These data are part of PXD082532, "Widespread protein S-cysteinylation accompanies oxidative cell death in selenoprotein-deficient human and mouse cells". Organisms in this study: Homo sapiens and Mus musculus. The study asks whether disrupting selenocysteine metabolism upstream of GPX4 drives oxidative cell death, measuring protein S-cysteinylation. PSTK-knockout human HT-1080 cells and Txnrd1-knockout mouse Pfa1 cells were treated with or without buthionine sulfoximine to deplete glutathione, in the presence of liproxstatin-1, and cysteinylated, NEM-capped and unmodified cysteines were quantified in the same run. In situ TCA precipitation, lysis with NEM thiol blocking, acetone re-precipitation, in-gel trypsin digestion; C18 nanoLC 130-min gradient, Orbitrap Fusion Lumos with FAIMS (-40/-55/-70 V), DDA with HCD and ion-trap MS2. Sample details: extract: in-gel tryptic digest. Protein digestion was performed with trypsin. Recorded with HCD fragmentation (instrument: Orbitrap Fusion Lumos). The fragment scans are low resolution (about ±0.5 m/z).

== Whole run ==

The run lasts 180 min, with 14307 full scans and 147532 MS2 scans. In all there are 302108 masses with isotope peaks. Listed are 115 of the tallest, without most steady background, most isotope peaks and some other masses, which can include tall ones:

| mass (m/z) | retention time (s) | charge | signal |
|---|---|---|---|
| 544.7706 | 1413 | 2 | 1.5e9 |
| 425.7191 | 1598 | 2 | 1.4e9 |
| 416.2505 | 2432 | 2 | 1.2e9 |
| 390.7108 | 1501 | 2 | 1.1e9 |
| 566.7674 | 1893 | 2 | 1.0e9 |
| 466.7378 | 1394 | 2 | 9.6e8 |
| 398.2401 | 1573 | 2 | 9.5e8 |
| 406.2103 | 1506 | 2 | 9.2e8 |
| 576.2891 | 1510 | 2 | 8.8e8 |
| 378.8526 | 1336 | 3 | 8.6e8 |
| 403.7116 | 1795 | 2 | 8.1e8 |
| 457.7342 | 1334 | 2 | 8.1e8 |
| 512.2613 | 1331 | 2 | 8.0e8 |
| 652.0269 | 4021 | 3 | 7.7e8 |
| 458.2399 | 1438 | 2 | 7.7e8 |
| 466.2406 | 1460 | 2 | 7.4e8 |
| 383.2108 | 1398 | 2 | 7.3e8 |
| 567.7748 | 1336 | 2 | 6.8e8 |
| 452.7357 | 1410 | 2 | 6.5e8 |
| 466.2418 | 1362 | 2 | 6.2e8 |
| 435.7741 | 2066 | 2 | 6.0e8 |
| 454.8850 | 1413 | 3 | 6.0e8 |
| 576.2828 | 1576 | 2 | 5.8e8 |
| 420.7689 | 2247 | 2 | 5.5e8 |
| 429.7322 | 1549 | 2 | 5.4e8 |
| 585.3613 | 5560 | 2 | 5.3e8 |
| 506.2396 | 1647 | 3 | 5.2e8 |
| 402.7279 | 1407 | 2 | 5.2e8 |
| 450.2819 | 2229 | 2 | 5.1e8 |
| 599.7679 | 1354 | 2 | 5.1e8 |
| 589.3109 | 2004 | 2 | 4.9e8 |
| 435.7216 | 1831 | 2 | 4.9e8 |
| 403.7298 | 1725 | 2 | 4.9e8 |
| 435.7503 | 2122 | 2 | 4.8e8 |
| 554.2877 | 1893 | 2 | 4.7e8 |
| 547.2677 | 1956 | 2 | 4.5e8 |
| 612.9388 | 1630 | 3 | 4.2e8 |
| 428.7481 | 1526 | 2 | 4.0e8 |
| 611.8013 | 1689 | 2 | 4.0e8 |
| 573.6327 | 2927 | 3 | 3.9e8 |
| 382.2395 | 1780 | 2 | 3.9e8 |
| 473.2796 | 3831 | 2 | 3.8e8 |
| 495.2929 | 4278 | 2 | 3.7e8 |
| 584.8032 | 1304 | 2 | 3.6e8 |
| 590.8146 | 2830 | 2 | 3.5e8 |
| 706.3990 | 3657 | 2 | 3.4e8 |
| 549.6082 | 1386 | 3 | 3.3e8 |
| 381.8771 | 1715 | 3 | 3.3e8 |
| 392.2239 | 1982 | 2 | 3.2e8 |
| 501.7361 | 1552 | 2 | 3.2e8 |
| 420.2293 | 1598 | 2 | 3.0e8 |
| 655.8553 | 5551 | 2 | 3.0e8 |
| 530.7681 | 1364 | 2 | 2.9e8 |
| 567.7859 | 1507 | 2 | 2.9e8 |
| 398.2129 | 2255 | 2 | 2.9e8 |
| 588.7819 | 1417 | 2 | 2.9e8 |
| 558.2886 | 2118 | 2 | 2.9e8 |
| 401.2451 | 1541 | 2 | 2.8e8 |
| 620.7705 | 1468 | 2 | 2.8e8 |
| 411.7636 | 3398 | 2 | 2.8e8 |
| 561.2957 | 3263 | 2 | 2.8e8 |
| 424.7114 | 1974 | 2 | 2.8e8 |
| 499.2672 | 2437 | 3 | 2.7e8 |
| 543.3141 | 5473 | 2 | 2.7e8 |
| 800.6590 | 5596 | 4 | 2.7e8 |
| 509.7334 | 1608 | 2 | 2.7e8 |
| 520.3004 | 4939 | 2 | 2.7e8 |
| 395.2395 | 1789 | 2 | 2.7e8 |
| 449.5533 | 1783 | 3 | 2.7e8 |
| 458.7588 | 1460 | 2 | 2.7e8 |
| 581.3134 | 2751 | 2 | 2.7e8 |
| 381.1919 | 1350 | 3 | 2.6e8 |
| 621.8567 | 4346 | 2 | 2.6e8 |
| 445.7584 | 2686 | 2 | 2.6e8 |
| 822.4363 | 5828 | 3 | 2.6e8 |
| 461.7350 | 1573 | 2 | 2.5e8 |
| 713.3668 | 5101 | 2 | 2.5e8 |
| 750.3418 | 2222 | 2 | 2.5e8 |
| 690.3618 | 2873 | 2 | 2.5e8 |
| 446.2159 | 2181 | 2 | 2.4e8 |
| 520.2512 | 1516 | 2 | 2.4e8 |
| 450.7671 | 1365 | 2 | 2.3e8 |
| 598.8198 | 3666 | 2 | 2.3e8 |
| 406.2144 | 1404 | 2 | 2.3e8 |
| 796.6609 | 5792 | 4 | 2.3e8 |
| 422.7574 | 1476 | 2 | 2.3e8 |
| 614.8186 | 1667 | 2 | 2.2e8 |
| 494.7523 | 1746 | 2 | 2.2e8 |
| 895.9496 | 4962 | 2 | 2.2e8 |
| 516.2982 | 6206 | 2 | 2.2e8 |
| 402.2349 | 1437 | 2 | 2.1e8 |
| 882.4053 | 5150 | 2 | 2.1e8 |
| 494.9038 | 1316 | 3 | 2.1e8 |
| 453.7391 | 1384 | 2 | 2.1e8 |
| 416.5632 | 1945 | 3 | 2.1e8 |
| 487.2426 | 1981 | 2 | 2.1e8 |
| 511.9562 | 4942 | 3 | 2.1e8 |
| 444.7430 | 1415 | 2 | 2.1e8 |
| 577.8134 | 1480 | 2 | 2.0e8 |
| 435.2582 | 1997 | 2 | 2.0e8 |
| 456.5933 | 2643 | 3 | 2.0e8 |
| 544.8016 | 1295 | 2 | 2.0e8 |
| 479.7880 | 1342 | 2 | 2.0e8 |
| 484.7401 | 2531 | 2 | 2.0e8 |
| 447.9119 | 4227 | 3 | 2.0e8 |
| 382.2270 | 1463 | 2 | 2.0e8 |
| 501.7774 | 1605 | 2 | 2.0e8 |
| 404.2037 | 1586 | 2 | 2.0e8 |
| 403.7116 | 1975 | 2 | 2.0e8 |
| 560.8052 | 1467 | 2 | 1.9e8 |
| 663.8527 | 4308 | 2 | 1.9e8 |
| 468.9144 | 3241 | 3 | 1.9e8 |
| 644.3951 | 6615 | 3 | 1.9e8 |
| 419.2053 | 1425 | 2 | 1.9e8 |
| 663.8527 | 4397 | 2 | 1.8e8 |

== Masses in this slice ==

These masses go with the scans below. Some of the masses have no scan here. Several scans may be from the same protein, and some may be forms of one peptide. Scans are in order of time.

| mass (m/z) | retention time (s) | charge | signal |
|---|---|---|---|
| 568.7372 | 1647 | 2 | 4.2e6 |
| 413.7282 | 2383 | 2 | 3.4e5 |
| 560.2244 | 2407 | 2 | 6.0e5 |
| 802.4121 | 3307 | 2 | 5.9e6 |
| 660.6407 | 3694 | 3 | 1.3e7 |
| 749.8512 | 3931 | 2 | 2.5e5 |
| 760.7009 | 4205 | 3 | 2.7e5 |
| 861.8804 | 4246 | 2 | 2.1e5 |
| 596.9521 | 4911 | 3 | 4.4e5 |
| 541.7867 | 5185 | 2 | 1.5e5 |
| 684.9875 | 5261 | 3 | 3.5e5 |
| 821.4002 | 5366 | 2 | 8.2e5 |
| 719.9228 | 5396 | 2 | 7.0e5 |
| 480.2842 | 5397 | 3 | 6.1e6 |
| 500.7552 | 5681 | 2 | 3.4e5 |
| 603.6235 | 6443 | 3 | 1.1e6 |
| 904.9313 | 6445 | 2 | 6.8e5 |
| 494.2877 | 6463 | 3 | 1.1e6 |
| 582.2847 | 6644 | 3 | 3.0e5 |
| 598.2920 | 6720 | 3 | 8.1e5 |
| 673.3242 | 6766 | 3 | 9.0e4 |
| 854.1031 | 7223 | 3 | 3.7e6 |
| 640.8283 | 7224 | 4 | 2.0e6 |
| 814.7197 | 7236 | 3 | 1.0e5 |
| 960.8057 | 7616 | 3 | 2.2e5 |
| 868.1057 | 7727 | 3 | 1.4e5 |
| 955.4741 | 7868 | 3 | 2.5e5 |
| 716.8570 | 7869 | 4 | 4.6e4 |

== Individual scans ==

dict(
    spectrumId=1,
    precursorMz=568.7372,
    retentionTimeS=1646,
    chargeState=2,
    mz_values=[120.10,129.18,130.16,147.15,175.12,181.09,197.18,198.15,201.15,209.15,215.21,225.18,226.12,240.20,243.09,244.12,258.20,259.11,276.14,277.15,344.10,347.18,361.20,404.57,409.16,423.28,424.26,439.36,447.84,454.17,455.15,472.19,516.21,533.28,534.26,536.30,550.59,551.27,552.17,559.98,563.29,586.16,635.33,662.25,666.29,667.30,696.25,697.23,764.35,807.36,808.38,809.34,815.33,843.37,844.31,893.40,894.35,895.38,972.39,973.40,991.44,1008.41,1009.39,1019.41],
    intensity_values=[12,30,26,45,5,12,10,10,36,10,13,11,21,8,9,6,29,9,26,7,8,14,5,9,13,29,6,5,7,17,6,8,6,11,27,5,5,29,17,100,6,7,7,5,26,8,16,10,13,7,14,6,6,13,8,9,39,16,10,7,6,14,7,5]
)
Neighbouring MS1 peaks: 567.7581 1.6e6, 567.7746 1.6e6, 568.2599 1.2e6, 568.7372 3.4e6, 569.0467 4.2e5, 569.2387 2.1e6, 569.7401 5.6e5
Assignments:
precursor-H2O++: 559.98
y1: 147.15
y6: 894.35
y1-H2O: 129.18
y3: 423.28
y4: 551.27
y2-H2O: 258.20
y4-NH3: 534.26
y5: 666.29
y2: 276.14
b2-NH3: 226.12
b3-NH3: 454.17
b5-H2O: 696.25
y6 M+1: 895.38
y7: 1008.41
b6-H2O: 843.37
a2: 215.21
immonium F: 120.10
y4-H2O: 533.28
b2-H2O: 225.18
b7-H2O: 972.39
b2: 243.09
y5 M+1: 667.30
y6++: 447.84
y7 M+1: 1009.39
b4: 586.16
b3-NH3 M+1: 455.15
y7-NH3: 991.44
y3 M+1: 424.26
Sequence: QNC(nem)DQFEK
Chance of being right: 99%
From: Albumin (ALB, P02769, Bos taurus), a common contaminant

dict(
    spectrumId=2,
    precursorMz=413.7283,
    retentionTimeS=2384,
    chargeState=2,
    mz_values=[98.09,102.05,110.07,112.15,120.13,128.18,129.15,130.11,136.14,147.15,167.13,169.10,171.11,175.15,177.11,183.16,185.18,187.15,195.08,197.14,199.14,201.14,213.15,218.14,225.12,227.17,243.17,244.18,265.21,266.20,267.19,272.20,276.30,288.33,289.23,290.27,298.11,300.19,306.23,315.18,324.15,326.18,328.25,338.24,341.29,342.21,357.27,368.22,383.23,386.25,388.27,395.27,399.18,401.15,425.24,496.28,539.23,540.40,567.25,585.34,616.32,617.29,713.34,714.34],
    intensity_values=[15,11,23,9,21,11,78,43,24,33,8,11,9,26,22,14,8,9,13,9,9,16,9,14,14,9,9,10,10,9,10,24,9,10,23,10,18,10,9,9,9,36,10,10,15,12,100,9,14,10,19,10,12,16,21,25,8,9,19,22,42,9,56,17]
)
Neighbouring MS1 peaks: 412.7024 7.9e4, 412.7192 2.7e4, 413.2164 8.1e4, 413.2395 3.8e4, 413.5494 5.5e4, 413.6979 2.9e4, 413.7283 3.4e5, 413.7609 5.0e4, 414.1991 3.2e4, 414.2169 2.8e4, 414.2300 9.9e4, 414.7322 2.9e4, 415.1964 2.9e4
Assignments:
y6++: 357.27
y1-H2O: 129.15
y6: 713.34
y5: 616.32
y1: 147.15
y3-NH3: 272.20
y3: 289.23
y4: 388.27
y6 M+1: 714.34
y2-NH3: 201.14
a2: 183.16
y2: 218.14
y5 M+1: 617.29
Sequence: LPC(nem)VAAK
Chance of being right: 90%
Not ruled out: GAC(nem)LLPK, probability 5%

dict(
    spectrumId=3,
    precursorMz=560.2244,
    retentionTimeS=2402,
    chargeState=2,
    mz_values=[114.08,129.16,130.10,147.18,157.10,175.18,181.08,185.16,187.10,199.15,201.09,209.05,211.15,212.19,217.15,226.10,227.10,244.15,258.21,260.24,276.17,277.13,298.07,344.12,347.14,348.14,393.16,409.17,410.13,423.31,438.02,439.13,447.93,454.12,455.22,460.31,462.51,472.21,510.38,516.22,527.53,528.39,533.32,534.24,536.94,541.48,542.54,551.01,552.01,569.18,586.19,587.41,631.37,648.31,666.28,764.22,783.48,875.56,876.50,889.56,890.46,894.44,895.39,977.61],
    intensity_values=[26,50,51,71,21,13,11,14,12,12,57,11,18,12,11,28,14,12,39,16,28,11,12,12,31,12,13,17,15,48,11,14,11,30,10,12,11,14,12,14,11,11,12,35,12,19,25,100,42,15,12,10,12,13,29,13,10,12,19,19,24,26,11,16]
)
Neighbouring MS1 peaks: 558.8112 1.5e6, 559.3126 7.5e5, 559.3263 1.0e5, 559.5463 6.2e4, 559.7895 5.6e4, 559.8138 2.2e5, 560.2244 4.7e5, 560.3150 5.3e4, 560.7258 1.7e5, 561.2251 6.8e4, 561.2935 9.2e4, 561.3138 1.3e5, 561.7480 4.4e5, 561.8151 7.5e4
Compared with scan 1, the neutral mass is about 17.03 Da lighter. The peaks in common include that scan's y1, y2, y3, y5, y6 and y6++. Moved by the same mass: scan 1's b2 to 226.10, b4 to 569.18.
Assignments:
precursor-H2O++: 551.01
y1: 147.18
y1-NH3: 130.10
y1-H2O: 129.16
y3: 423.31
y2-H2O: 258.21
y4-NH3: 534.24
b3: 454.12
y5: 666.28
b2: 226.10
y2: 276.17
y6: 894.44
b4: 569.18
y5-H2O: 648.31
y4-H2O: 533.32
b2-NH3: 209.05
y6 M+1: 895.39
y6++: 447.93
b3 M+1: 455.22
Sequence: (pyro)-QNC(nem)DQFEK
Chance of being right: 99%
From: Albumin (ALB, P02769, Bos taurus), a common contaminant

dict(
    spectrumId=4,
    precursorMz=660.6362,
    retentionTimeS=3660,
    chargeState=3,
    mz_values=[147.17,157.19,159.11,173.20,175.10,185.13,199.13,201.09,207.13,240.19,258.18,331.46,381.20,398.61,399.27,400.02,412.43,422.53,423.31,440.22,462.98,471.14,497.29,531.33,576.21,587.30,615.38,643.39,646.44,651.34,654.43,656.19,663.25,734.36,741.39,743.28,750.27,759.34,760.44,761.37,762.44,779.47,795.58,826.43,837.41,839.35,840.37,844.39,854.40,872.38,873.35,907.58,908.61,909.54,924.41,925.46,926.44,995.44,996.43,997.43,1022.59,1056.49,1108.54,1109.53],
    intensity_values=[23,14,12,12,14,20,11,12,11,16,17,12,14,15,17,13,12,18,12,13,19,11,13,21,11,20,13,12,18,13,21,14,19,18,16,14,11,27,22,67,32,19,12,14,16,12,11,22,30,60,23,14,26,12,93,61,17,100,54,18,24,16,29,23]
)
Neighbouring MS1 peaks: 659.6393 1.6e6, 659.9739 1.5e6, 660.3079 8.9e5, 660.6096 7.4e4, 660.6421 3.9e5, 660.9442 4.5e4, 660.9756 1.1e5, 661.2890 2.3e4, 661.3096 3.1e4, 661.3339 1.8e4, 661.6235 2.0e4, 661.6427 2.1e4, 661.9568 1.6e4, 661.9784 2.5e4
Assignments:
y8: 995.44
y7: 924.41
y6: 761.37
y7 M+1: 925.46
b8: 872.38
y8 M+1: 996.43
y6 M+1: 762.44
b8-H2O: 854.40
y9: 1108.54
b7: 759.34
b16-H2O++: 908.61
y1: 147.17
b8 M+1: 873.35
y9 M+1: 1109.53
y4: 531.33
b5: 587.30
y5: 646.44
b2: 258.18
b7-H2O: 741.39
b10: 1056.49
b2-H2O: 240.19
y6++: 381.20
b4-H2O: 440.22
b14++: 839.35
Sequence: EKEAEDGIIAYDDC(nem)GVK
Chance of being right: 99%
From: Cold shock domain-containing protein E1 (CSDE1, O75534, Homo sapiens)

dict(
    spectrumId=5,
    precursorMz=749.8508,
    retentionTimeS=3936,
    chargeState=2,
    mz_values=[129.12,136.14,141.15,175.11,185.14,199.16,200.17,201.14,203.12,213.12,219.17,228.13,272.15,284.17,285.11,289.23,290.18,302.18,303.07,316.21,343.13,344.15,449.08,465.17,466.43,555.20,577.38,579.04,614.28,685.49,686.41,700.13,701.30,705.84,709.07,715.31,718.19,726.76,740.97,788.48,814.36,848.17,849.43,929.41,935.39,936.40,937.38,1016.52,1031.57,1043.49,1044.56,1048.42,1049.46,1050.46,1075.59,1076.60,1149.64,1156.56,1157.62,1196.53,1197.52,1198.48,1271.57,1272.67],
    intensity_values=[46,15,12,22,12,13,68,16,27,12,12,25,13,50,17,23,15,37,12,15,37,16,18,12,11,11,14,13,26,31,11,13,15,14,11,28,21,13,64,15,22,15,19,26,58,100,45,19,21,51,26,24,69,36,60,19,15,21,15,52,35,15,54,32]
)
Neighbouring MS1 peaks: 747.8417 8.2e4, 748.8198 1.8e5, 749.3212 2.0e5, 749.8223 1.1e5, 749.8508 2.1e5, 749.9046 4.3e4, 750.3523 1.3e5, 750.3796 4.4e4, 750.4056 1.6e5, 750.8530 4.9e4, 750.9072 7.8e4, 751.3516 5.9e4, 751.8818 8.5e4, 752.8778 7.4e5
Assignments:
a2: 200.17
precursor-H2O++: 740.97
y10: 1271.57
y8: 1043.49
b3: 343.13
y10 M+1: 1272.67
y5: 715.31
y4: 614.28
y7: 929.41
y8 M+1: 1044.56
b2: 228.13
y1: 175.11
y6: 814.36
y9: 1156.56
y9 M+1: 1157.62
y9++: 579.04
y7++: 465.17
Sequence: NIDINDVTPNC(nem)R
Chance of being right: 99%
From: 26S proteasome regulatory subunit 8 (PSMC5, P62195, Homo sapiens)

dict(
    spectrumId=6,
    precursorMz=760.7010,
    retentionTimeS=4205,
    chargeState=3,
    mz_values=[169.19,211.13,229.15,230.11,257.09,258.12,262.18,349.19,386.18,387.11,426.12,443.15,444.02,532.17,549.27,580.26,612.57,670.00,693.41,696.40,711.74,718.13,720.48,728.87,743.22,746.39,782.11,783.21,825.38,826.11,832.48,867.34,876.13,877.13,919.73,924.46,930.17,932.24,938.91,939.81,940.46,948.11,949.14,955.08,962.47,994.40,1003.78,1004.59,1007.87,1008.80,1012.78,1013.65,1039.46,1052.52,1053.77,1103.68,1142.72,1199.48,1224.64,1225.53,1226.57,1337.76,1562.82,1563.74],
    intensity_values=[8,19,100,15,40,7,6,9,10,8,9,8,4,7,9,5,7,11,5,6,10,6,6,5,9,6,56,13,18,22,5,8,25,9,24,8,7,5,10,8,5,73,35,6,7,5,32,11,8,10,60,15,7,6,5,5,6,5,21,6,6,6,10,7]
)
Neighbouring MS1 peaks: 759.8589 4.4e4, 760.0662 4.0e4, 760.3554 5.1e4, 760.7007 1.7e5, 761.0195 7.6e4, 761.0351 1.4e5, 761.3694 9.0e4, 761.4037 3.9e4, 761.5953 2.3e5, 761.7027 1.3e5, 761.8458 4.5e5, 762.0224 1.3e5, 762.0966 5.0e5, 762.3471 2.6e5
Assignments:
a2: 229.15
y18++: 948.11
y19++: 1012.78
y14++: 782.11
b2: 257.09
y19-H2O++: 1003.78
y16++: 876.13
y17++: 919.73
y11: 1224.64
y7: 825.38
b3: 386.18
y14: 1562.82
y18-H2O++: 938.91
y5: 549.27
y3: 349.19
b4-NH3: 426.12
b4: 443.15
y8: 924.46
y14 M+1: 1563.74
b10-NH3: 1039.46
y5-NH3: 532.17
y2: 262.18
y11 M+1: 1225.53
y6: 696.40
y9: 1052.52
y12: 1337.76
Sequence: (ac)-DVEGSTSPQIGDKVEFSISDK
Chance of being right: 75%
From: Cold shock domain-containing protein E1 (CSDE1, O75534, Homo sapiens), if the peptide is right

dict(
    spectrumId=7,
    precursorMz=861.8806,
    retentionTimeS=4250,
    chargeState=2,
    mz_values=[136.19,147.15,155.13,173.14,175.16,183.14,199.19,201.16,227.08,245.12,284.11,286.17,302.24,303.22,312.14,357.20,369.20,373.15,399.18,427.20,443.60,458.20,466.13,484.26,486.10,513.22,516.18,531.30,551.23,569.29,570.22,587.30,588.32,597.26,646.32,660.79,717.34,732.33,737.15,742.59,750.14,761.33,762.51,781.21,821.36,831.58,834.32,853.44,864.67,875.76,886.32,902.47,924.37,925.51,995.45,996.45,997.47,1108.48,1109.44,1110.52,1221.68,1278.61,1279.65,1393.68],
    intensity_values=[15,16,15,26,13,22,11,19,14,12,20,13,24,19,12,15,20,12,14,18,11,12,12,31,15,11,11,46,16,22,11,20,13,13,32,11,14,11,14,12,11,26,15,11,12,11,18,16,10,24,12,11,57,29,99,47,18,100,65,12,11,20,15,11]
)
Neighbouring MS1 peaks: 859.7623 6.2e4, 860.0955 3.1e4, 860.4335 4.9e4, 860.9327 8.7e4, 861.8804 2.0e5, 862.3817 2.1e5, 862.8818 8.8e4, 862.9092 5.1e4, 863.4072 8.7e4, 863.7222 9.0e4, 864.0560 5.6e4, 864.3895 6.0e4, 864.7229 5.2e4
Against scan 4, this peptide measures about 257.14 Da lighter. The peaks in common include scan 4's y1, y4, y5, y6, y7, y8 and y9.
Assignments:
y9: 1108.48
y8: 995.45
y9 M+1: 1109.44
y7: 924.37
y8 M+1: 996.45
y4: 531.30
y5: 646.32
b5-H2O: 484.26
y7 M+1: 925.51
y6: 761.33
a2: 173.14
a3: 302.24
b2-H2O: 183.14
a6: 587.30
y11: 1278.61
y3: 303.22
b2: 201.16
b4-H2O: 427.20
y1: 147.15
y11 M+1: 1279.65
immonium Y: 136.19
y6 M+1: 762.51
y3-NH3: 286.17
b6-H2O: 597.26
b3-H2O: 312.14
y4-H2O: 513.22
y10: 1221.68
y12: 1393.68
Sequence: EAEDGIIAYDDC(nem)GVK
Chance of being right: 99%
From: Cold shock domain-containing protein E1 (CSDE1, O75534, Homo sapiens)

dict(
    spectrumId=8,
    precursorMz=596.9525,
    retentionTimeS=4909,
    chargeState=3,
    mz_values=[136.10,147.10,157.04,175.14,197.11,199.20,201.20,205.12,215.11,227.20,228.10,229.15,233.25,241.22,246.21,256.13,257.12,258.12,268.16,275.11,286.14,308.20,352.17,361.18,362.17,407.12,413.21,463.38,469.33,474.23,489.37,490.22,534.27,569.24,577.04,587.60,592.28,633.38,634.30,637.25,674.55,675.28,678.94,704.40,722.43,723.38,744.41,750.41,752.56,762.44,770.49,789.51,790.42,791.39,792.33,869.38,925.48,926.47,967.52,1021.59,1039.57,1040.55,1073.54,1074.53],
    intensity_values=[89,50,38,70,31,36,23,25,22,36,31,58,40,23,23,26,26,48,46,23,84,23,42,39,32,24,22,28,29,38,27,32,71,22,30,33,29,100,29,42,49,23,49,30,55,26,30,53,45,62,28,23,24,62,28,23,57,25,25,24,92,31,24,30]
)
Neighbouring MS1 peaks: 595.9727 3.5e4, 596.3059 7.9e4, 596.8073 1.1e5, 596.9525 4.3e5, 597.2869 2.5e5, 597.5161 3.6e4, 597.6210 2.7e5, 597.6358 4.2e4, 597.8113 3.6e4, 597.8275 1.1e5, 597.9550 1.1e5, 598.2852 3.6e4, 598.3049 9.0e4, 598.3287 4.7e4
Assignments:
y6: 633.38
y9: 1039.57
immonium Y: 136.10
b2: 286.14
y5: 534.27
y7: 762.44
y8: 925.48
b6: 750.41
y1: 147.10
y12++: 678.94
a2: 258.12
y13++: 752.56
b5: 637.25
b4: 490.22
y9 M+1: 1040.55
y10++: 577.04
y6 M+1: 634.30
y8++: 463.38
y2-H2O: 257.12
y8 M+1: 926.47
y2: 275.11
Sequence: (ac)-DQFGFINYEVGDSKK
Chance of being right: 90%
From: Cold shock domain-containing protein E1 (CSDE1, O75534, Homo sapiens)

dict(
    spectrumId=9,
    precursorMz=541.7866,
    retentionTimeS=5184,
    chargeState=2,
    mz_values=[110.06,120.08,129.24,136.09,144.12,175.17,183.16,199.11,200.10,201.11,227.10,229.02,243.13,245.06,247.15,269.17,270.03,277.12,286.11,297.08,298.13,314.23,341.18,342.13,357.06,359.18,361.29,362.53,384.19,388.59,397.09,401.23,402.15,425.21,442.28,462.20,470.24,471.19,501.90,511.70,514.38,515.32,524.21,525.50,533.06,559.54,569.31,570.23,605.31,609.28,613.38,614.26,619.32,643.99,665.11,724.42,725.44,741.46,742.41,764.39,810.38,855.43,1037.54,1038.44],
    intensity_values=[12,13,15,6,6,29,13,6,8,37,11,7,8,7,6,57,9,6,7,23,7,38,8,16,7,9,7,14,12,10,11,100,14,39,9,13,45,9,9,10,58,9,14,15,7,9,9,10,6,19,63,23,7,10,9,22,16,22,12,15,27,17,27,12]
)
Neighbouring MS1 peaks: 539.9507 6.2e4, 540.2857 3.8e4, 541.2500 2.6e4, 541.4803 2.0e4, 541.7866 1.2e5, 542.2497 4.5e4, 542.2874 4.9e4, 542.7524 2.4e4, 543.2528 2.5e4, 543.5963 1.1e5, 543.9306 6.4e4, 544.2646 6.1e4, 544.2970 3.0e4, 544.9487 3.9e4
Assignments:
y3: 401.23
y5: 613.38
y4: 514.38
b3: 470.24
a2: 314.23
a1: 201.11
y1: 175.17
y5 M+1: 614.26
y6: 741.46
y6-NH3: 724.42
b2: 342.13
y3 M+1: 402.15
y6 M+1: 742.41
y3-NH3: 384.19
b3 M+1: 471.19
y4 M+1: 515.32
a3: 442.28
b4: 569.31
precursor-H2O++: 533.06
y2-H2O: 286.11
Sequence: C(nem)LQVLPER
Chance of being right: 99%
From: Geranylgeranyl transferase type-1 subunit beta (PGGT1B, P53609, Homo sapiens)

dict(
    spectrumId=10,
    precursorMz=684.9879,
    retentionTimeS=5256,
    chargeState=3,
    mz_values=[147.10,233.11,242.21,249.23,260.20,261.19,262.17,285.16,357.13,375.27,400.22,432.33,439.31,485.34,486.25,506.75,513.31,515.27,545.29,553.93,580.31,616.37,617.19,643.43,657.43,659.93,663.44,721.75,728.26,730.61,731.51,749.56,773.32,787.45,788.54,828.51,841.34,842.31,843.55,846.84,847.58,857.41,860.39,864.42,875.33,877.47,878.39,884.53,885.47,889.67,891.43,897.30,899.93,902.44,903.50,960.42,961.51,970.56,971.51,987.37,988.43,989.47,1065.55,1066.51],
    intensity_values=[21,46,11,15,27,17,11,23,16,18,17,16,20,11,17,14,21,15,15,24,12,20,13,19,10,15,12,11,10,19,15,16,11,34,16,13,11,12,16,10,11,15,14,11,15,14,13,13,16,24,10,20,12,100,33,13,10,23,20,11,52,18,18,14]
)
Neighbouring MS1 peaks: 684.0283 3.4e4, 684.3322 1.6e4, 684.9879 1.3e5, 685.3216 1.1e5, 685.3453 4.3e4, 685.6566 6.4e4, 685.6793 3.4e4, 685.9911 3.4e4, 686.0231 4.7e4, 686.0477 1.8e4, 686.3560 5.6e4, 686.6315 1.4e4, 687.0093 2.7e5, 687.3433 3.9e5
Assignments:
y8: 902.44
b7: 988.43
a2: 233.11
y7: 787.45
y8 M+1: 903.50
y2: 260.20
y15++: 970.56
y1: 147.10
b14++ or y14++: 897.30
y5: 616.37
b7 M+1: 989.47
y3: 375.27
y9: 1065.55
y4-NH3: 486.25
y8-NH3: 885.47
y7 M+1: 788.54
b4: 545.29
b6: 860.39
y9 M+1: 1066.51
a7: 960.42
y2-H2O: 242.21
b5: 773.32
Sequence: LFFHC(nem)SQYN(deam)GNLQDLK
Chance of being right: 75%
Not ruled out: LFFHC(nem)SQYNGN(deam)LQDLK, probability 25%
From: Cold shock domain-containing protein E1 (CSDE1, O75534, Homo sapiens)

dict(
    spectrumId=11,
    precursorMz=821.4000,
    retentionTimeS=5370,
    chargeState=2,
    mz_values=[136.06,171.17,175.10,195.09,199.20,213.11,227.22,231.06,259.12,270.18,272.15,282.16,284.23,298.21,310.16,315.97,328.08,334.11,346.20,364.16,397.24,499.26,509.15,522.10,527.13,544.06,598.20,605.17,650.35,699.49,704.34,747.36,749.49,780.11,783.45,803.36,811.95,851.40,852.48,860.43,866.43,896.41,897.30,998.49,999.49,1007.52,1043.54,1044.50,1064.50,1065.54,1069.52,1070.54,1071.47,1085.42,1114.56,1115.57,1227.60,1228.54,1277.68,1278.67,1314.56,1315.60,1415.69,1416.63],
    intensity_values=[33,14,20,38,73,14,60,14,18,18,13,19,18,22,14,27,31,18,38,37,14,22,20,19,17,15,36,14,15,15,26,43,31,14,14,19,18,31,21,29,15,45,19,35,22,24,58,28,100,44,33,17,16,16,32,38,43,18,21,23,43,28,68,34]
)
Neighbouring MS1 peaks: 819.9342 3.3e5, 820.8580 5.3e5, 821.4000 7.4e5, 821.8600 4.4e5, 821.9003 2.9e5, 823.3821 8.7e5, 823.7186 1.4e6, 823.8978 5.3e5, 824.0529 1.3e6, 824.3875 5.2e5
Assignments:
y8: 1064.50
a2: 199.20
y11: 1415.69
b2: 227.22
y8 M+1: 1065.54
y9: 1227.60
y10: 1314.56
y5: 747.36
y11 M+1: 1416.63
immonium Y: 136.06
y6: 860.43
y10 M+1: 1315.60
y7: 1007.52
y1: 175.10
y9 M+1: 1228.54
y11-H2O++: 699.49
b4-H2O: 397.24
b3-H2O: 310.16
Sequence: LLTSYGFIQC(nem)SER
Chance of being right: 99%
From: Cold shock domain-containing protein E1 (CSDE1, O75534, Homo sapiens)

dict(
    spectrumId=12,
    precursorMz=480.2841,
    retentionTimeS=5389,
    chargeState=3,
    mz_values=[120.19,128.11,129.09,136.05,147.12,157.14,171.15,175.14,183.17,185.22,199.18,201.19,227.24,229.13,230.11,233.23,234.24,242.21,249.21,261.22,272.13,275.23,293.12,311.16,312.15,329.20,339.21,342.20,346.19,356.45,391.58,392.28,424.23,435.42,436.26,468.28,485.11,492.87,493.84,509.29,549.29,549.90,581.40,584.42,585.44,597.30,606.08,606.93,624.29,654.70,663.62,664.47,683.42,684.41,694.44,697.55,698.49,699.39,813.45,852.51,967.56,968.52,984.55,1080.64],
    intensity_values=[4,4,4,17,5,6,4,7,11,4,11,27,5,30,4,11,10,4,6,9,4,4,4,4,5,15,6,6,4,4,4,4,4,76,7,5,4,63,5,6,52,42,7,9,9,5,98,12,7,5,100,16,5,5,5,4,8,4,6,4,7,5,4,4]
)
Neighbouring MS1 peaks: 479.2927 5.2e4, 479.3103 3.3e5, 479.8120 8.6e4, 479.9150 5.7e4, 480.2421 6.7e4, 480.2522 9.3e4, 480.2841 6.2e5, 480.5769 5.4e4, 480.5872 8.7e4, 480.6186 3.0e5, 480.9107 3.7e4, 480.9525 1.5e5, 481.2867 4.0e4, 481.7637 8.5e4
Assignments:
y12++: 663.62
y11++: 606.08
y8++: 435.42
y9++: 492.87
y10++: 549.29
b2: 229.13
a2: 201.19
y3 or b6++: 329.20
y5-NH3: 581.40
y1: 175.14
b3: 342.20
y1-H2O: 157.14
y4-NH3: 468.28
y3-NH3: 312.15
y9: 984.55
y3-H2O: 311.16
Sequence: IDILDSALLRPGR
Chance of being right: 99%
From: 26S proteasome regulatory subunit 8 (PSMC5, P62195, Homo sapiens)

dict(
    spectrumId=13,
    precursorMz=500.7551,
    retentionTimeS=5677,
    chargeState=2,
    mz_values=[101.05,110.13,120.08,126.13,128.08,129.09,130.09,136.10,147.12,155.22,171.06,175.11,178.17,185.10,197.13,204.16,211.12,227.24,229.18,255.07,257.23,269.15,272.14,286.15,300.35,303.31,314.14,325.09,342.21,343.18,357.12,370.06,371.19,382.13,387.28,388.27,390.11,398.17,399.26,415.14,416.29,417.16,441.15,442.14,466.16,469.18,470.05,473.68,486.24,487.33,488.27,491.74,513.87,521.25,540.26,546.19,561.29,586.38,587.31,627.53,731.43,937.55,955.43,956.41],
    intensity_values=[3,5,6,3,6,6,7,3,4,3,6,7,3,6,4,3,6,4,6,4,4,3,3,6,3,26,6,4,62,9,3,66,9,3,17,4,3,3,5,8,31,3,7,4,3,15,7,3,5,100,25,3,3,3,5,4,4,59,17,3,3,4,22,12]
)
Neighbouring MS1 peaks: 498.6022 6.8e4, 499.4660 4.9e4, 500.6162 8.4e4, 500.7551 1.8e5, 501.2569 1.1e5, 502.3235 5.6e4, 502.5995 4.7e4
Assignments:
y5: 487.33
y6: 586.38
y4: 416.29
y3: 303.31
y5 M+1: 488.27
y6 M+1: 587.31
b2: 415.14
y1: 175.11
y3-NH3: 286.15
y2-NH3: 229.18
a3: 486.24
y4-NH3: 399.26
y4 M+1: 417.16
Sequence: C(nem)WVALGAR
Chance of being right: 99%
From: Mannosyl-oligosaccharide glucosidase (MOGS, Q13724, Homo sapiens)

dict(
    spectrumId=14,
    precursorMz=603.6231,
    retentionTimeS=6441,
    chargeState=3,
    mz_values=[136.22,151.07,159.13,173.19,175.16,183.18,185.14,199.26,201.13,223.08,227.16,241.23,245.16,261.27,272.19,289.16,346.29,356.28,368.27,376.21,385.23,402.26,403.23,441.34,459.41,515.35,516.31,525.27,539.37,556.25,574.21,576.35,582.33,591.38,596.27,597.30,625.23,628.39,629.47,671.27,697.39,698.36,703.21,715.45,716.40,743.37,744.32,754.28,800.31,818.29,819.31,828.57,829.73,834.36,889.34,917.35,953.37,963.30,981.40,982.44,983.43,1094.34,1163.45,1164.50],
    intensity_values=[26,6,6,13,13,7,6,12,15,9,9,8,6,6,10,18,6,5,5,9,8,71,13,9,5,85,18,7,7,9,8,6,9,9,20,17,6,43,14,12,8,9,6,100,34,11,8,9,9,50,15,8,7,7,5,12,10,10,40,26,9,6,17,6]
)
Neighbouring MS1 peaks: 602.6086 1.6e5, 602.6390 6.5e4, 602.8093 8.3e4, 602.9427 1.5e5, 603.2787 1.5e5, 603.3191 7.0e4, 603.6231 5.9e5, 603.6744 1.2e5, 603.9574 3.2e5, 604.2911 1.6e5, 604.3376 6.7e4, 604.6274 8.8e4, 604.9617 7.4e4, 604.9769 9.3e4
Assignments:
y6: 715.45
y4: 515.35
y3: 402.26
b6: 818.29
y5: 628.39
b7: 981.40
y6 M+1: 716.40
b7 M+1: 982.44
immonium Y: 136.22
y2: 289.16
y4 M+1: 516.31
b9-H2O: 1163.45
b6 M+1: 819.31
y5 M+1: 629.47
y3 M+1: 403.23
y1: 175.16
y2-NH3: 272.19
b7-H2O: 963.30
b2-H2O: 227.16
b4-H2O: 556.25
y6-NH3: 698.36
b9-H2O++: 582.33
b6-H2O: 800.31
b9++: 591.38
b4: 574.21
y7: 828.57
y6-H2O: 697.39
y3-NH3: 385.23
b9-H2O M+1: 1164.50
b5: 703.21
b2: 245.16
b8: 1094.34
Sequence: M(ox)PC(nem)TEDYLSLILNR
Chance of being right: 98%
From: Albumin (ALB, P02769, Bos taurus), a common contaminant

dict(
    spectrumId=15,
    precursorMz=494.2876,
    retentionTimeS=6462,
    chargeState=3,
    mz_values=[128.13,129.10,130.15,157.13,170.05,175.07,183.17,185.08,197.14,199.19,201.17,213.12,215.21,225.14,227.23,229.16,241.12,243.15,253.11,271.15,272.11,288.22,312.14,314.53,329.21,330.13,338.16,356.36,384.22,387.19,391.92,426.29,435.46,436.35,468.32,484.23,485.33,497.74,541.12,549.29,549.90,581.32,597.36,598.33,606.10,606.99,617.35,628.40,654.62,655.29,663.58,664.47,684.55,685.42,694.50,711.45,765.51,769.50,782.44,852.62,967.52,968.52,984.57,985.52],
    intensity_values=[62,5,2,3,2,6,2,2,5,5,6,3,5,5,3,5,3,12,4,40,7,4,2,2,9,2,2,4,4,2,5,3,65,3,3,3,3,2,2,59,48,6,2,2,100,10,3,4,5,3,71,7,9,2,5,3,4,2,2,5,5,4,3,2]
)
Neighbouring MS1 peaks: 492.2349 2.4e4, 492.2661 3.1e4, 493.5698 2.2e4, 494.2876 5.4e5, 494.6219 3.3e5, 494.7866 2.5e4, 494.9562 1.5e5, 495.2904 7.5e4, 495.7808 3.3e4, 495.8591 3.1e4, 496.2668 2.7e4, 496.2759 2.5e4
Against scan 12, this peptide measures about 42.01 Da heavier. Shared peaks include scan 12's y1, y8++, y9, y10++, y11++ and y12++. Moved by the same mass: that scan's b2 to 271.15, b3 to 384.22.
Assignments:
y11++: 606.10
y12++: 663.58
y8++: 435.46
a1: 128.13
y10++: 549.29
b2: 271.15
a2 or y4++: 243.15
y3: 329.21
y1: 175.07
y7++: 391.92
b2-H2O: 253.11
b3: 384.22
y9: 984.57
y1-H2O: 157.13
y4-NH3: 468.32
y6: 711.45
y7: 782.44
y9 M+1: 985.52
Sequence: (ac)-IDILDSALLRPGR
Chance of being right: 80%
From: 26S proteasome regulatory subunit 8 (PSMC5, P62195, Homo sapiens), if the peptide is right

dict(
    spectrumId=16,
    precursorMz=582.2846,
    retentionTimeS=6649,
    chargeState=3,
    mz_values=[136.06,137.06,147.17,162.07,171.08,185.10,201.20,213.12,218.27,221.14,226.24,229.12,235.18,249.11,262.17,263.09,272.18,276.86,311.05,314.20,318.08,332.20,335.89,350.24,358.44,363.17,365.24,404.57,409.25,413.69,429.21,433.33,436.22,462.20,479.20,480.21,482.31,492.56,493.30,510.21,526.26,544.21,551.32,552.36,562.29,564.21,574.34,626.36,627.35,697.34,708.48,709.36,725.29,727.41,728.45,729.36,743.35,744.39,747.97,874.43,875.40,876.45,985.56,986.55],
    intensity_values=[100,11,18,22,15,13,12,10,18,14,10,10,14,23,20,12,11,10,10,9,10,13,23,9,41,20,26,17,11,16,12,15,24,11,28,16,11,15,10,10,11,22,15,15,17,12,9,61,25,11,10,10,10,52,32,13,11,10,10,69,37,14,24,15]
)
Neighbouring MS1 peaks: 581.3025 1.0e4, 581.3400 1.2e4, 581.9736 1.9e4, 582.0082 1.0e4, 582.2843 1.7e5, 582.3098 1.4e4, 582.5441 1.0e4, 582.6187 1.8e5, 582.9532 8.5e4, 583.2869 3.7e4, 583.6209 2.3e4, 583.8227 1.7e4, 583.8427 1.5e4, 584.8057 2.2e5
Assignments: nothing assigned
Sequence: unidentified

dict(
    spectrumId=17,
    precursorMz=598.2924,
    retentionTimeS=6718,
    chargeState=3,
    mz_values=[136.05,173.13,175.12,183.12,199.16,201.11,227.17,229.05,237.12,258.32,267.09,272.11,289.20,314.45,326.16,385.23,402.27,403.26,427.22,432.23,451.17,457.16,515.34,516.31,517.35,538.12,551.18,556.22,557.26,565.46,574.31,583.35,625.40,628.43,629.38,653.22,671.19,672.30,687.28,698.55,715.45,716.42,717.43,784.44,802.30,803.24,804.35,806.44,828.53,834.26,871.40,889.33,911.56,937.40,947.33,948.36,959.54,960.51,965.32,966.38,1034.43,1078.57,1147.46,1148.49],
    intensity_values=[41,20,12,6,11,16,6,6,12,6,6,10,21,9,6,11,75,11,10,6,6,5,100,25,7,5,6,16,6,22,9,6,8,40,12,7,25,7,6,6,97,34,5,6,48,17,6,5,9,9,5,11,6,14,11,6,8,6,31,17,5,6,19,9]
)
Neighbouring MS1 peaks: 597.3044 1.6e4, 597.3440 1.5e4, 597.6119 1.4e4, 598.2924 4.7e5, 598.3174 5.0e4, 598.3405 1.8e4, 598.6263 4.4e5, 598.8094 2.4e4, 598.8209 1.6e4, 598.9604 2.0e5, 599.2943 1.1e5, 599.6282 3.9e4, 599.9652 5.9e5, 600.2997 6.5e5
Compared with scan 14, the neutral mass is about 15.99 Da lighter. The peaks in common include scan 14's y1, y2, y3, y4, y5, y6 and y7. Shifted by that mass: scan 14's b2 to 229.05, b5 to 687.28, b6 to 802.30, b7 to 965.32, b8 to 1078.57.
Assignments:
y4: 515.34
y6: 715.45
y3: 402.27
b6: 802.30
immonium Y: 136.05
y5: 628.43
y6 M+1: 716.42
b7: 965.32
y4 M+1: 516.31
y2: 289.20
b9-H2O: 1147.46
b6 M+1: 803.24
b7 M+1: 966.38
a2: 201.11
y5 M+1: 629.38
y1: 175.12
y3 M+1: 403.26
y3-NH3: 385.23
b7-H2O: 947.33
y2-NH3: 272.11
b9-H2O M+1: 1148.49
y7: 828.53
b9-H2O++: 574.31
b5: 687.28
b2: 229.05
b7-H2O M+1: 948.36
b8: 1078.57
b9++: 583.35
y4++: 258.32
b3: 457.16
Sequence: MPC(nem)TEDYLSLILNR
Chance of being right: 99%
From: Albumin (ALB, P02769, Bos taurus), a common contaminant

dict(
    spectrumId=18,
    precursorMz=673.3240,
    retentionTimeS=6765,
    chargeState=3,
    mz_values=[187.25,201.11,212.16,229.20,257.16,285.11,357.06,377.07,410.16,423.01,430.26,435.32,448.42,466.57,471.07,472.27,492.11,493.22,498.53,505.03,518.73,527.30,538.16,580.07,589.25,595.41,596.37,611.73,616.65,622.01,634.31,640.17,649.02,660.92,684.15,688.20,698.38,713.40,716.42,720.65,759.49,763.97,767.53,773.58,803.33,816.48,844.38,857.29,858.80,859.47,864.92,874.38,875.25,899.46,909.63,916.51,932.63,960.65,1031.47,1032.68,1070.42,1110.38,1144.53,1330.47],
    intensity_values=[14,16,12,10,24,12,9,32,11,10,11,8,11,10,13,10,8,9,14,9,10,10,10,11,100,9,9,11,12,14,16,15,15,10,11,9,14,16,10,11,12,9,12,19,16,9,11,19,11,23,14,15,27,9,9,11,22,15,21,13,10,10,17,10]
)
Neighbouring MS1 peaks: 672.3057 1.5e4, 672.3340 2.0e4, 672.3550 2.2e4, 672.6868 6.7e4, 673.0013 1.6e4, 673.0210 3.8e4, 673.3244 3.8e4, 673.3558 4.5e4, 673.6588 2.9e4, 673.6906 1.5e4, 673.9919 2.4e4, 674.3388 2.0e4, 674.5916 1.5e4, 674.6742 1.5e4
Assignments:
y5: 589.25
y3: 377.07
y8: 1031.47
y9: 1144.53
y7: 803.33
b7: 874.38
b6: 759.49
b2-H2O: 285.11
b12++: 763.97
y4: 492.11
Sequence: (ac)-LFTFHADIC(nem)TLPDTEK
Chance of being right: 85%
From: Albumin (ALB, P02769, Bos taurus), a common contaminant

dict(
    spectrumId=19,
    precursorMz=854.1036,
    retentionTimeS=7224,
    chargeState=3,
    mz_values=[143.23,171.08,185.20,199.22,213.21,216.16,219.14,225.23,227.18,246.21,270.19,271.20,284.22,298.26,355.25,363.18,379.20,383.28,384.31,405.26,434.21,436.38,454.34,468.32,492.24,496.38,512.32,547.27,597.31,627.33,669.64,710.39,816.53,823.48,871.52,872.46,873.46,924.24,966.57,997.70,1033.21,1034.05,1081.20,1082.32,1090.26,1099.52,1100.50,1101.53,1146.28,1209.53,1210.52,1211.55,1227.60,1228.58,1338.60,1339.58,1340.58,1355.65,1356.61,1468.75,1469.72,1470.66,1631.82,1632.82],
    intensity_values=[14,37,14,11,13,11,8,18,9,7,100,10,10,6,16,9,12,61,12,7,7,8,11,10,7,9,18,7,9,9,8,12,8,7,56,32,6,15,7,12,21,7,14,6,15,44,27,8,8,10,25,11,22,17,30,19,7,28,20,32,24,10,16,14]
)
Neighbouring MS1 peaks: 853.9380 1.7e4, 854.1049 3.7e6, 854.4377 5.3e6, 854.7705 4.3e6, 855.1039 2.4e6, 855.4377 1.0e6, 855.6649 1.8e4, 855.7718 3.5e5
Assignments:
b3: 270.19
y3 or b4: 383.28
y7: 871.52
y8: 1099.52
b2: 171.08
y11: 1468.75
y7 M+1: 872.46
y10-NH3: 1338.60
y10: 1355.65
y8 M+1: 1100.50
y9-NH3: 1210.52
y11 M+1: 1469.72
y9: 1227.60
y16++: 1033.21
y10 M+1: 1356.61
y10-NH3 M+1: 1339.58
y4: 512.32
y9 M+1: 1228.58
y12: 1631.82
y14++: 924.24
y12 M+1: 1632.82
a2: 143.23
y15++: 997.70
y9-NH3 M+1: 1211.55
b6++: 284.22
y9-H2O: 1209.53
b5: 496.38
y5: 627.33
y7++: 436.38
y12++: 816.53
y18++: 1146.28
y2: 246.21
b10++: 547.27
Sequence: GLVLIAFSQYLQQC(nem)PFDEHVK
Chance of being right: 99%
From: Albumin (ALB, P02769, Bos taurus), a common contaminant

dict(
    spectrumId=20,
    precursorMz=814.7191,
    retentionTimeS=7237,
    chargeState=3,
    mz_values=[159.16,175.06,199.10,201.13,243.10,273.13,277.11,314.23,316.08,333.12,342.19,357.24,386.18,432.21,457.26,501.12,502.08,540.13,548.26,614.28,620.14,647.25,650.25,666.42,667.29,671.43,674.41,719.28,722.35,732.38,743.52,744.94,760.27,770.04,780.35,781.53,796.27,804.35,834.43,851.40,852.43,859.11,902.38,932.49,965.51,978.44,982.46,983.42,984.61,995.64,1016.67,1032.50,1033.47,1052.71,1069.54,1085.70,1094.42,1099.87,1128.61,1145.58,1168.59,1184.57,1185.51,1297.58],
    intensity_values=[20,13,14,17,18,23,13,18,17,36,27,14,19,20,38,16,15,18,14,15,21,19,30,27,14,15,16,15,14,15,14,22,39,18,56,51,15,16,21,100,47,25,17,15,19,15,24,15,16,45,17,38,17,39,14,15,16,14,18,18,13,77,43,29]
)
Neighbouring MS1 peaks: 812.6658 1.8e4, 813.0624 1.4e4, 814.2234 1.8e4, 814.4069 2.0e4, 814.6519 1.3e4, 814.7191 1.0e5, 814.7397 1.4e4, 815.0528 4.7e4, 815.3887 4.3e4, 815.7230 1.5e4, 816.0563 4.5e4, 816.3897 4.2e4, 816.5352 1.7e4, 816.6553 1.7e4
Assignments:
y8: 851.40
y11: 1184.57
y7: 780.35
y8 M+1: 852.43
y11 M+1: 1185.51
b6: 760.27
b9: 1032.50
b3: 457.26
y3: 333.12
y12: 1297.58
y6: 666.42
b2: 342.19
y9: 982.46
y8-NH3: 834.43
y4: 432.21
b10: 1145.58
y14++: 770.04
b9 M+1: 1033.47
y19-H2O++: 984.61
y9 M+1: 983.42
b14++: 796.27
b17++: 932.49
y10: 1069.54
y6 M+1: 667.29
y1: 175.06
Sequence: LC(nem)DFGVSGQLIDSMANSFVGTR
Chance of being right: 99%
From: Dual specificity mitogen-activated protein kinase kinase 1 (MAP2K1, Q02750, Homo sapiens) (or a close relative)

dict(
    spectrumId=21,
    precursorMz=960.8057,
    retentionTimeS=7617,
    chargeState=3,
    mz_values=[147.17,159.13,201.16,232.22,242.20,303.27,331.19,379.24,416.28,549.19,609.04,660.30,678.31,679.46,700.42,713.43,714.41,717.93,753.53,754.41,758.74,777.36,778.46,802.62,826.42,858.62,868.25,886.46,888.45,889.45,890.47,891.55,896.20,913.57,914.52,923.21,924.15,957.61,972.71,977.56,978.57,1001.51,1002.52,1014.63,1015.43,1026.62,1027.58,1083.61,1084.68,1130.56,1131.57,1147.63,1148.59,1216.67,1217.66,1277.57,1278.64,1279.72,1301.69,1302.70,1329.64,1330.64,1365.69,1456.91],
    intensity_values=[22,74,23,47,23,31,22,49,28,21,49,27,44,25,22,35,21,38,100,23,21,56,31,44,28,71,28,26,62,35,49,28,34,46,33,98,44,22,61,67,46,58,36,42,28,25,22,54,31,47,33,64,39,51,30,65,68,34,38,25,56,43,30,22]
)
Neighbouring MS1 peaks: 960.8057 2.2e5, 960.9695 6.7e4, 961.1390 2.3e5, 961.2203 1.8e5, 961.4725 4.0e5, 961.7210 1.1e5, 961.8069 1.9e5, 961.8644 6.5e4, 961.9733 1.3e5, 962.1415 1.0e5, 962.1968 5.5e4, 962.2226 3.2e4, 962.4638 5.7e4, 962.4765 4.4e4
Assignments:
y25+++: 923.21
immonium W: 159.13
y12: 1278.64
y9: 977.56
y11: 1147.63
y7: 777.36
b12: 1329.64
b11: 1216.67
b11++: 609.04
y8: 890.47
y2: 232.22
y9 M+1: 978.57
y6: 678.31
b12 M+1: 1330.64
b9: 1014.63
y11 M+1: 1148.59
y12 M+1: 1279.72
b16++: 896.20
y7 M+1: 778.46
b11 M+1: 1217.66
y13: 1365.69
y8 M+1: 891.55
b9 M+1: 1015.43
y6-H2O: 660.30
b8: 886.46
y6 M+1: 679.46
b2: 242.20
b6: 700.42
y3: 331.19
b13++: 758.74
y5: 549.19
Sequence: LQGTHYSVQSDIWSMGLSLVEM(ox)AVGR
Chance of being right: 99%
From: Dual specificity mitogen-activated protein kinase kinase 1 (MAP2K1, Q02750, Homo sapiens)

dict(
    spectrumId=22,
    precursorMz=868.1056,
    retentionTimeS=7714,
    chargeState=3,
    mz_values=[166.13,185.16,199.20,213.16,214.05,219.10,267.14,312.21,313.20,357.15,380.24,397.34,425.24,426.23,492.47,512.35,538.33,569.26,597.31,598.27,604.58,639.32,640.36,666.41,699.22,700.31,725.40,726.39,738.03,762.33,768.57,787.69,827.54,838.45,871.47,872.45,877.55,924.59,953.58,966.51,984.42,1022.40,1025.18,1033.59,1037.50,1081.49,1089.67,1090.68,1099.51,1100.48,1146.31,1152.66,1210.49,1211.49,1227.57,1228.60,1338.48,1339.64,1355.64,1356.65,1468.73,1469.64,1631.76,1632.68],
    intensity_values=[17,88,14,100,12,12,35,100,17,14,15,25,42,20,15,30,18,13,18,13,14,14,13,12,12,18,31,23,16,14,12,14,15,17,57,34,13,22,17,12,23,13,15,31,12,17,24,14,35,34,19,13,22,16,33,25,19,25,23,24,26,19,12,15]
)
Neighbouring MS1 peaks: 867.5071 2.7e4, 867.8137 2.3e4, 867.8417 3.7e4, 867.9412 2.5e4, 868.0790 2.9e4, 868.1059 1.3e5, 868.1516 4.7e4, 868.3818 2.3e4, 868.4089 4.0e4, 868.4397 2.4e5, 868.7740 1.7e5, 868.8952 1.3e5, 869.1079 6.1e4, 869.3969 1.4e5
Against scan 19, this peptide measures about 42.01 Da heavier. The peaks in common include scan 19's y4, y7, y8, y9, y10, y11, y12 and y18++. Shifted by that mass: that scan's b2 to 213.16, b3 to 312.21, b5 to 538.33.
Assignments:
b2: 213.16
b3: 312.21
a2: 185.16
y7: 871.47
b4: 425.24
y8: 1099.51
y7 M+1: 872.45
y9: 1227.57
y4: 512.35
y11: 1468.73
a4: 397.34
y17++: 1089.67
y10: 1355.64
y9-NH3: 1210.49
y11 M+1: 1469.64
y18++: 1146.31
b5: 538.33
b9-H2O: 953.58
y8-H2O: 1081.49
y9-NH3 M+1: 1211.49
y12 M+1: 1632.68
y12: 1631.76
Sequence: (ac)-GLVLIAFSQYLQQC(nem)PFDEHVK
Chance of being right: 85%
From: Albumin (ALB, P02769, Bos taurus), a common contaminant

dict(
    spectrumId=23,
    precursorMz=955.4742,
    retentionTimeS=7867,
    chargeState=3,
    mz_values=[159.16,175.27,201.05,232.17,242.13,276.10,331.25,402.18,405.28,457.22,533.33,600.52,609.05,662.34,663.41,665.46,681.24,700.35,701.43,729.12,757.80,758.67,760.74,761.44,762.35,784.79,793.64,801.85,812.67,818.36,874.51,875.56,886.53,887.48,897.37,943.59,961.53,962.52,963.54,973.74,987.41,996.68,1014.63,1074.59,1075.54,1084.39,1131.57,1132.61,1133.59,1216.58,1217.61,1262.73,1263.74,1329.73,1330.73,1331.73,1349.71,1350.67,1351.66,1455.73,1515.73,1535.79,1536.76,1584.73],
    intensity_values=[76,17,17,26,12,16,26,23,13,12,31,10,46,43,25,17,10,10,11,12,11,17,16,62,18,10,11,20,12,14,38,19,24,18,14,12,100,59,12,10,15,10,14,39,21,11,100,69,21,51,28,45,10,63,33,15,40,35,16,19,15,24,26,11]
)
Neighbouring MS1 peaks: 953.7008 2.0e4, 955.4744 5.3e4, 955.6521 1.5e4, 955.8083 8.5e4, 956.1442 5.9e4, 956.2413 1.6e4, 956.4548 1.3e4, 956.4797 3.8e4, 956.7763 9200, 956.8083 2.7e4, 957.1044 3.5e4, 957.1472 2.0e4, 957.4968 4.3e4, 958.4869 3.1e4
Relative to scan 21, this peptide measures about 15.99 Da lighter. The peaks in common include that scan's b8, b9, b11, b11++, b12, b13++, y2 and y3. Shifted by that mass: scan 21's y5 to 533.33, y6 to 662.34, y7 to 761.44, y8 to 874.51, y9 to 961.53.
Assignments:
y9: 961.53
y11: 1131.57
immonium W: 159.16
y11 M+1: 1132.61
b12: 1329.73
y7: 761.44
y9 M+1: 962.52
b11: 1216.58
b11++: 609.05
y12: 1262.73
y6: 662.34
y13: 1349.71
y10: 1074.59
y8: 874.51
y13 M+1: 1350.67
b12 M+1: 1330.73
y5: 533.33
b11 M+1: 1217.61
y2: 232.17
y3: 331.25
y14 M+1: 1536.76
b8: 886.53
y14: 1535.79
y4: 402.18
y10 M+1: 1075.54
b14++: 801.85
y8 M+1: 875.56
y7 M+1: 762.35
b12++: 665.46
b13++: 758.67
y1: 175.27
b13: 1515.73
b9: 1014.63
b17-H2O++ or y9-H2O: 943.59
b2: 242.13
b14-H2O: 1584.73
b6: 700.35
y12 M+1: 1263.74
Sequence: LQGTHYSVQSDIWSMGLSLVEMAVGR
Chance of being right: 99%
From: Dual specificity mitogen-activated protein kinase kinase 1 (MAP2K1, Q02750, Homo sapiens)

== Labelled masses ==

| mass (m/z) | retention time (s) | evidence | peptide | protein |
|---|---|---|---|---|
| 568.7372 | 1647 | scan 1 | QNC(nem)DQFEK | ALB of Bos taurus, a contaminant |
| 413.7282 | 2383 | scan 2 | LPC(nem)VAAK | - |
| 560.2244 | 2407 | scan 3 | (pyro)-QNC(nem)DQFEK | ALB of Bos taurus, a contaminant |
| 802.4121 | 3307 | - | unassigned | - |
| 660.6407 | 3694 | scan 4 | EKEAEDGIIAYDDC(nem)GVK | CSDE1 |
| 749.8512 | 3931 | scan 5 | NIDINDVTPNC(nem)R | PSMC5 |
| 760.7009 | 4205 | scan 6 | (ac)-DVEGSTSPQIGDKVEFSISDK (uncertain) | CSDE1, if the peptide is right |
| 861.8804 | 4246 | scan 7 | EAEDGIIAYDDC(nem)GVK | CSDE1 |
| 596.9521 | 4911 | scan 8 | (ac)-DQFGFINYEVGDSKK | CSDE1 |
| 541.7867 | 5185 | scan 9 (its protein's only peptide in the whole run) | C(nem)LQVLPER | PGGT1B (rests on one peptide) |
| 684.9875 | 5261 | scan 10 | LFFHC(nem)SQYN(deam)GNLQDLK (site uncertain) | CSDE1 |
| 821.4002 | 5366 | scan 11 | LLTSYGFIQC(nem)SER | CSDE1 |
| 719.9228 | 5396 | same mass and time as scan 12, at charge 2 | IDILDSALLRPGR | PSMC5 |
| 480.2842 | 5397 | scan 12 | IDILDSALLRPGR | PSMC5 |
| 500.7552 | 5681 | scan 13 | C(nem)WVALGAR | MOGS |
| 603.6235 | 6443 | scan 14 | M(ox)PC(nem)TEDYLSLILNR | ALB of Bos taurus, a contaminant |
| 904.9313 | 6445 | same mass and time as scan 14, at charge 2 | M(ox)PC(nem)TEDYLSLILNR | ALB of Bos taurus, a contaminant |
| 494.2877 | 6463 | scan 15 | (ac)-IDILDSALLRPGR (uncertain) | PSMC5, if the peptide is right |
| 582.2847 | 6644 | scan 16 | unassigned | - |
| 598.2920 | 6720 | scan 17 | MPC(nem)TEDYLSLILNR | ALB of Bos taurus, a contaminant |
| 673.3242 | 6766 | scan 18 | (ac)-LFTFHADIC(nem)TLPDTEK | ALB of Bos taurus, a contaminant |
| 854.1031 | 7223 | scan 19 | GLVLIAFSQYLQQC(nem)PFDEHVK | ALB of Bos taurus, a contaminant |
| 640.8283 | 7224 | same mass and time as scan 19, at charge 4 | GLVLIAFSQYLQQC(nem)PFDEHVK | ALB of Bos taurus, a contaminant |
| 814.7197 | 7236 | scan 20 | LC(nem)DFGVSGQLIDSMANSFVGTR | MAP2K1 (or a close relative) |
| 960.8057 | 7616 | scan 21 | LQGTHYSVQSDIWSMGLSLVEM(ox)AVGR | MAP2K1 |
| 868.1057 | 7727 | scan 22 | (ac)-GLVLIAFSQYLQQC(nem)PFDEHVK | ALB of Bos taurus, a contaminant |
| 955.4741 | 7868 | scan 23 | LQGTHYSVQSDIWSMGLSLVEMAVGR | MAP2K1 |
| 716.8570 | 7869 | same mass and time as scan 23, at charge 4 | LQGTHYSVQSDIWSMGLSLVEMAVGR | MAP2K1 |

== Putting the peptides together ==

- Scans 1, 3, 14, 17, 18, 19 and 22: 4 peptides of Albumin (ALB, P02769, Bos taurus), a common contaminant. These scans cover residues 45-65, 413-420, 469-482 and 529-544 of its 607 residues.
- Scans 4, 7, 8, 10 and 11: 5 peptides of Cold shock domain-containing protein E1 (CSDE1, O75534, Homo sapiens). These scans cover residues 33-45, 49-64, 451-467 and 683-697 of its 798 residues. Scan 6 may belong here too.
- Scans 5 and 12: 2 peptides of 26S proteasome regulatory subunit 8 (PSMC5, P62195, Homo sapiens). These scans cover residues 102-113 and 298-310 of its 406 residues. Scan 15 may belong here too.
- Scans 20, 21 and 23: 2 peptides of Dual specificity mitogen-activated protein kinase kinase 1 (MAP2K1, Q02750, Homo sapiens). These scans cover residues 206-227 and 235-260 of its 393 residues. 1 of the peptides could also come from a close relative.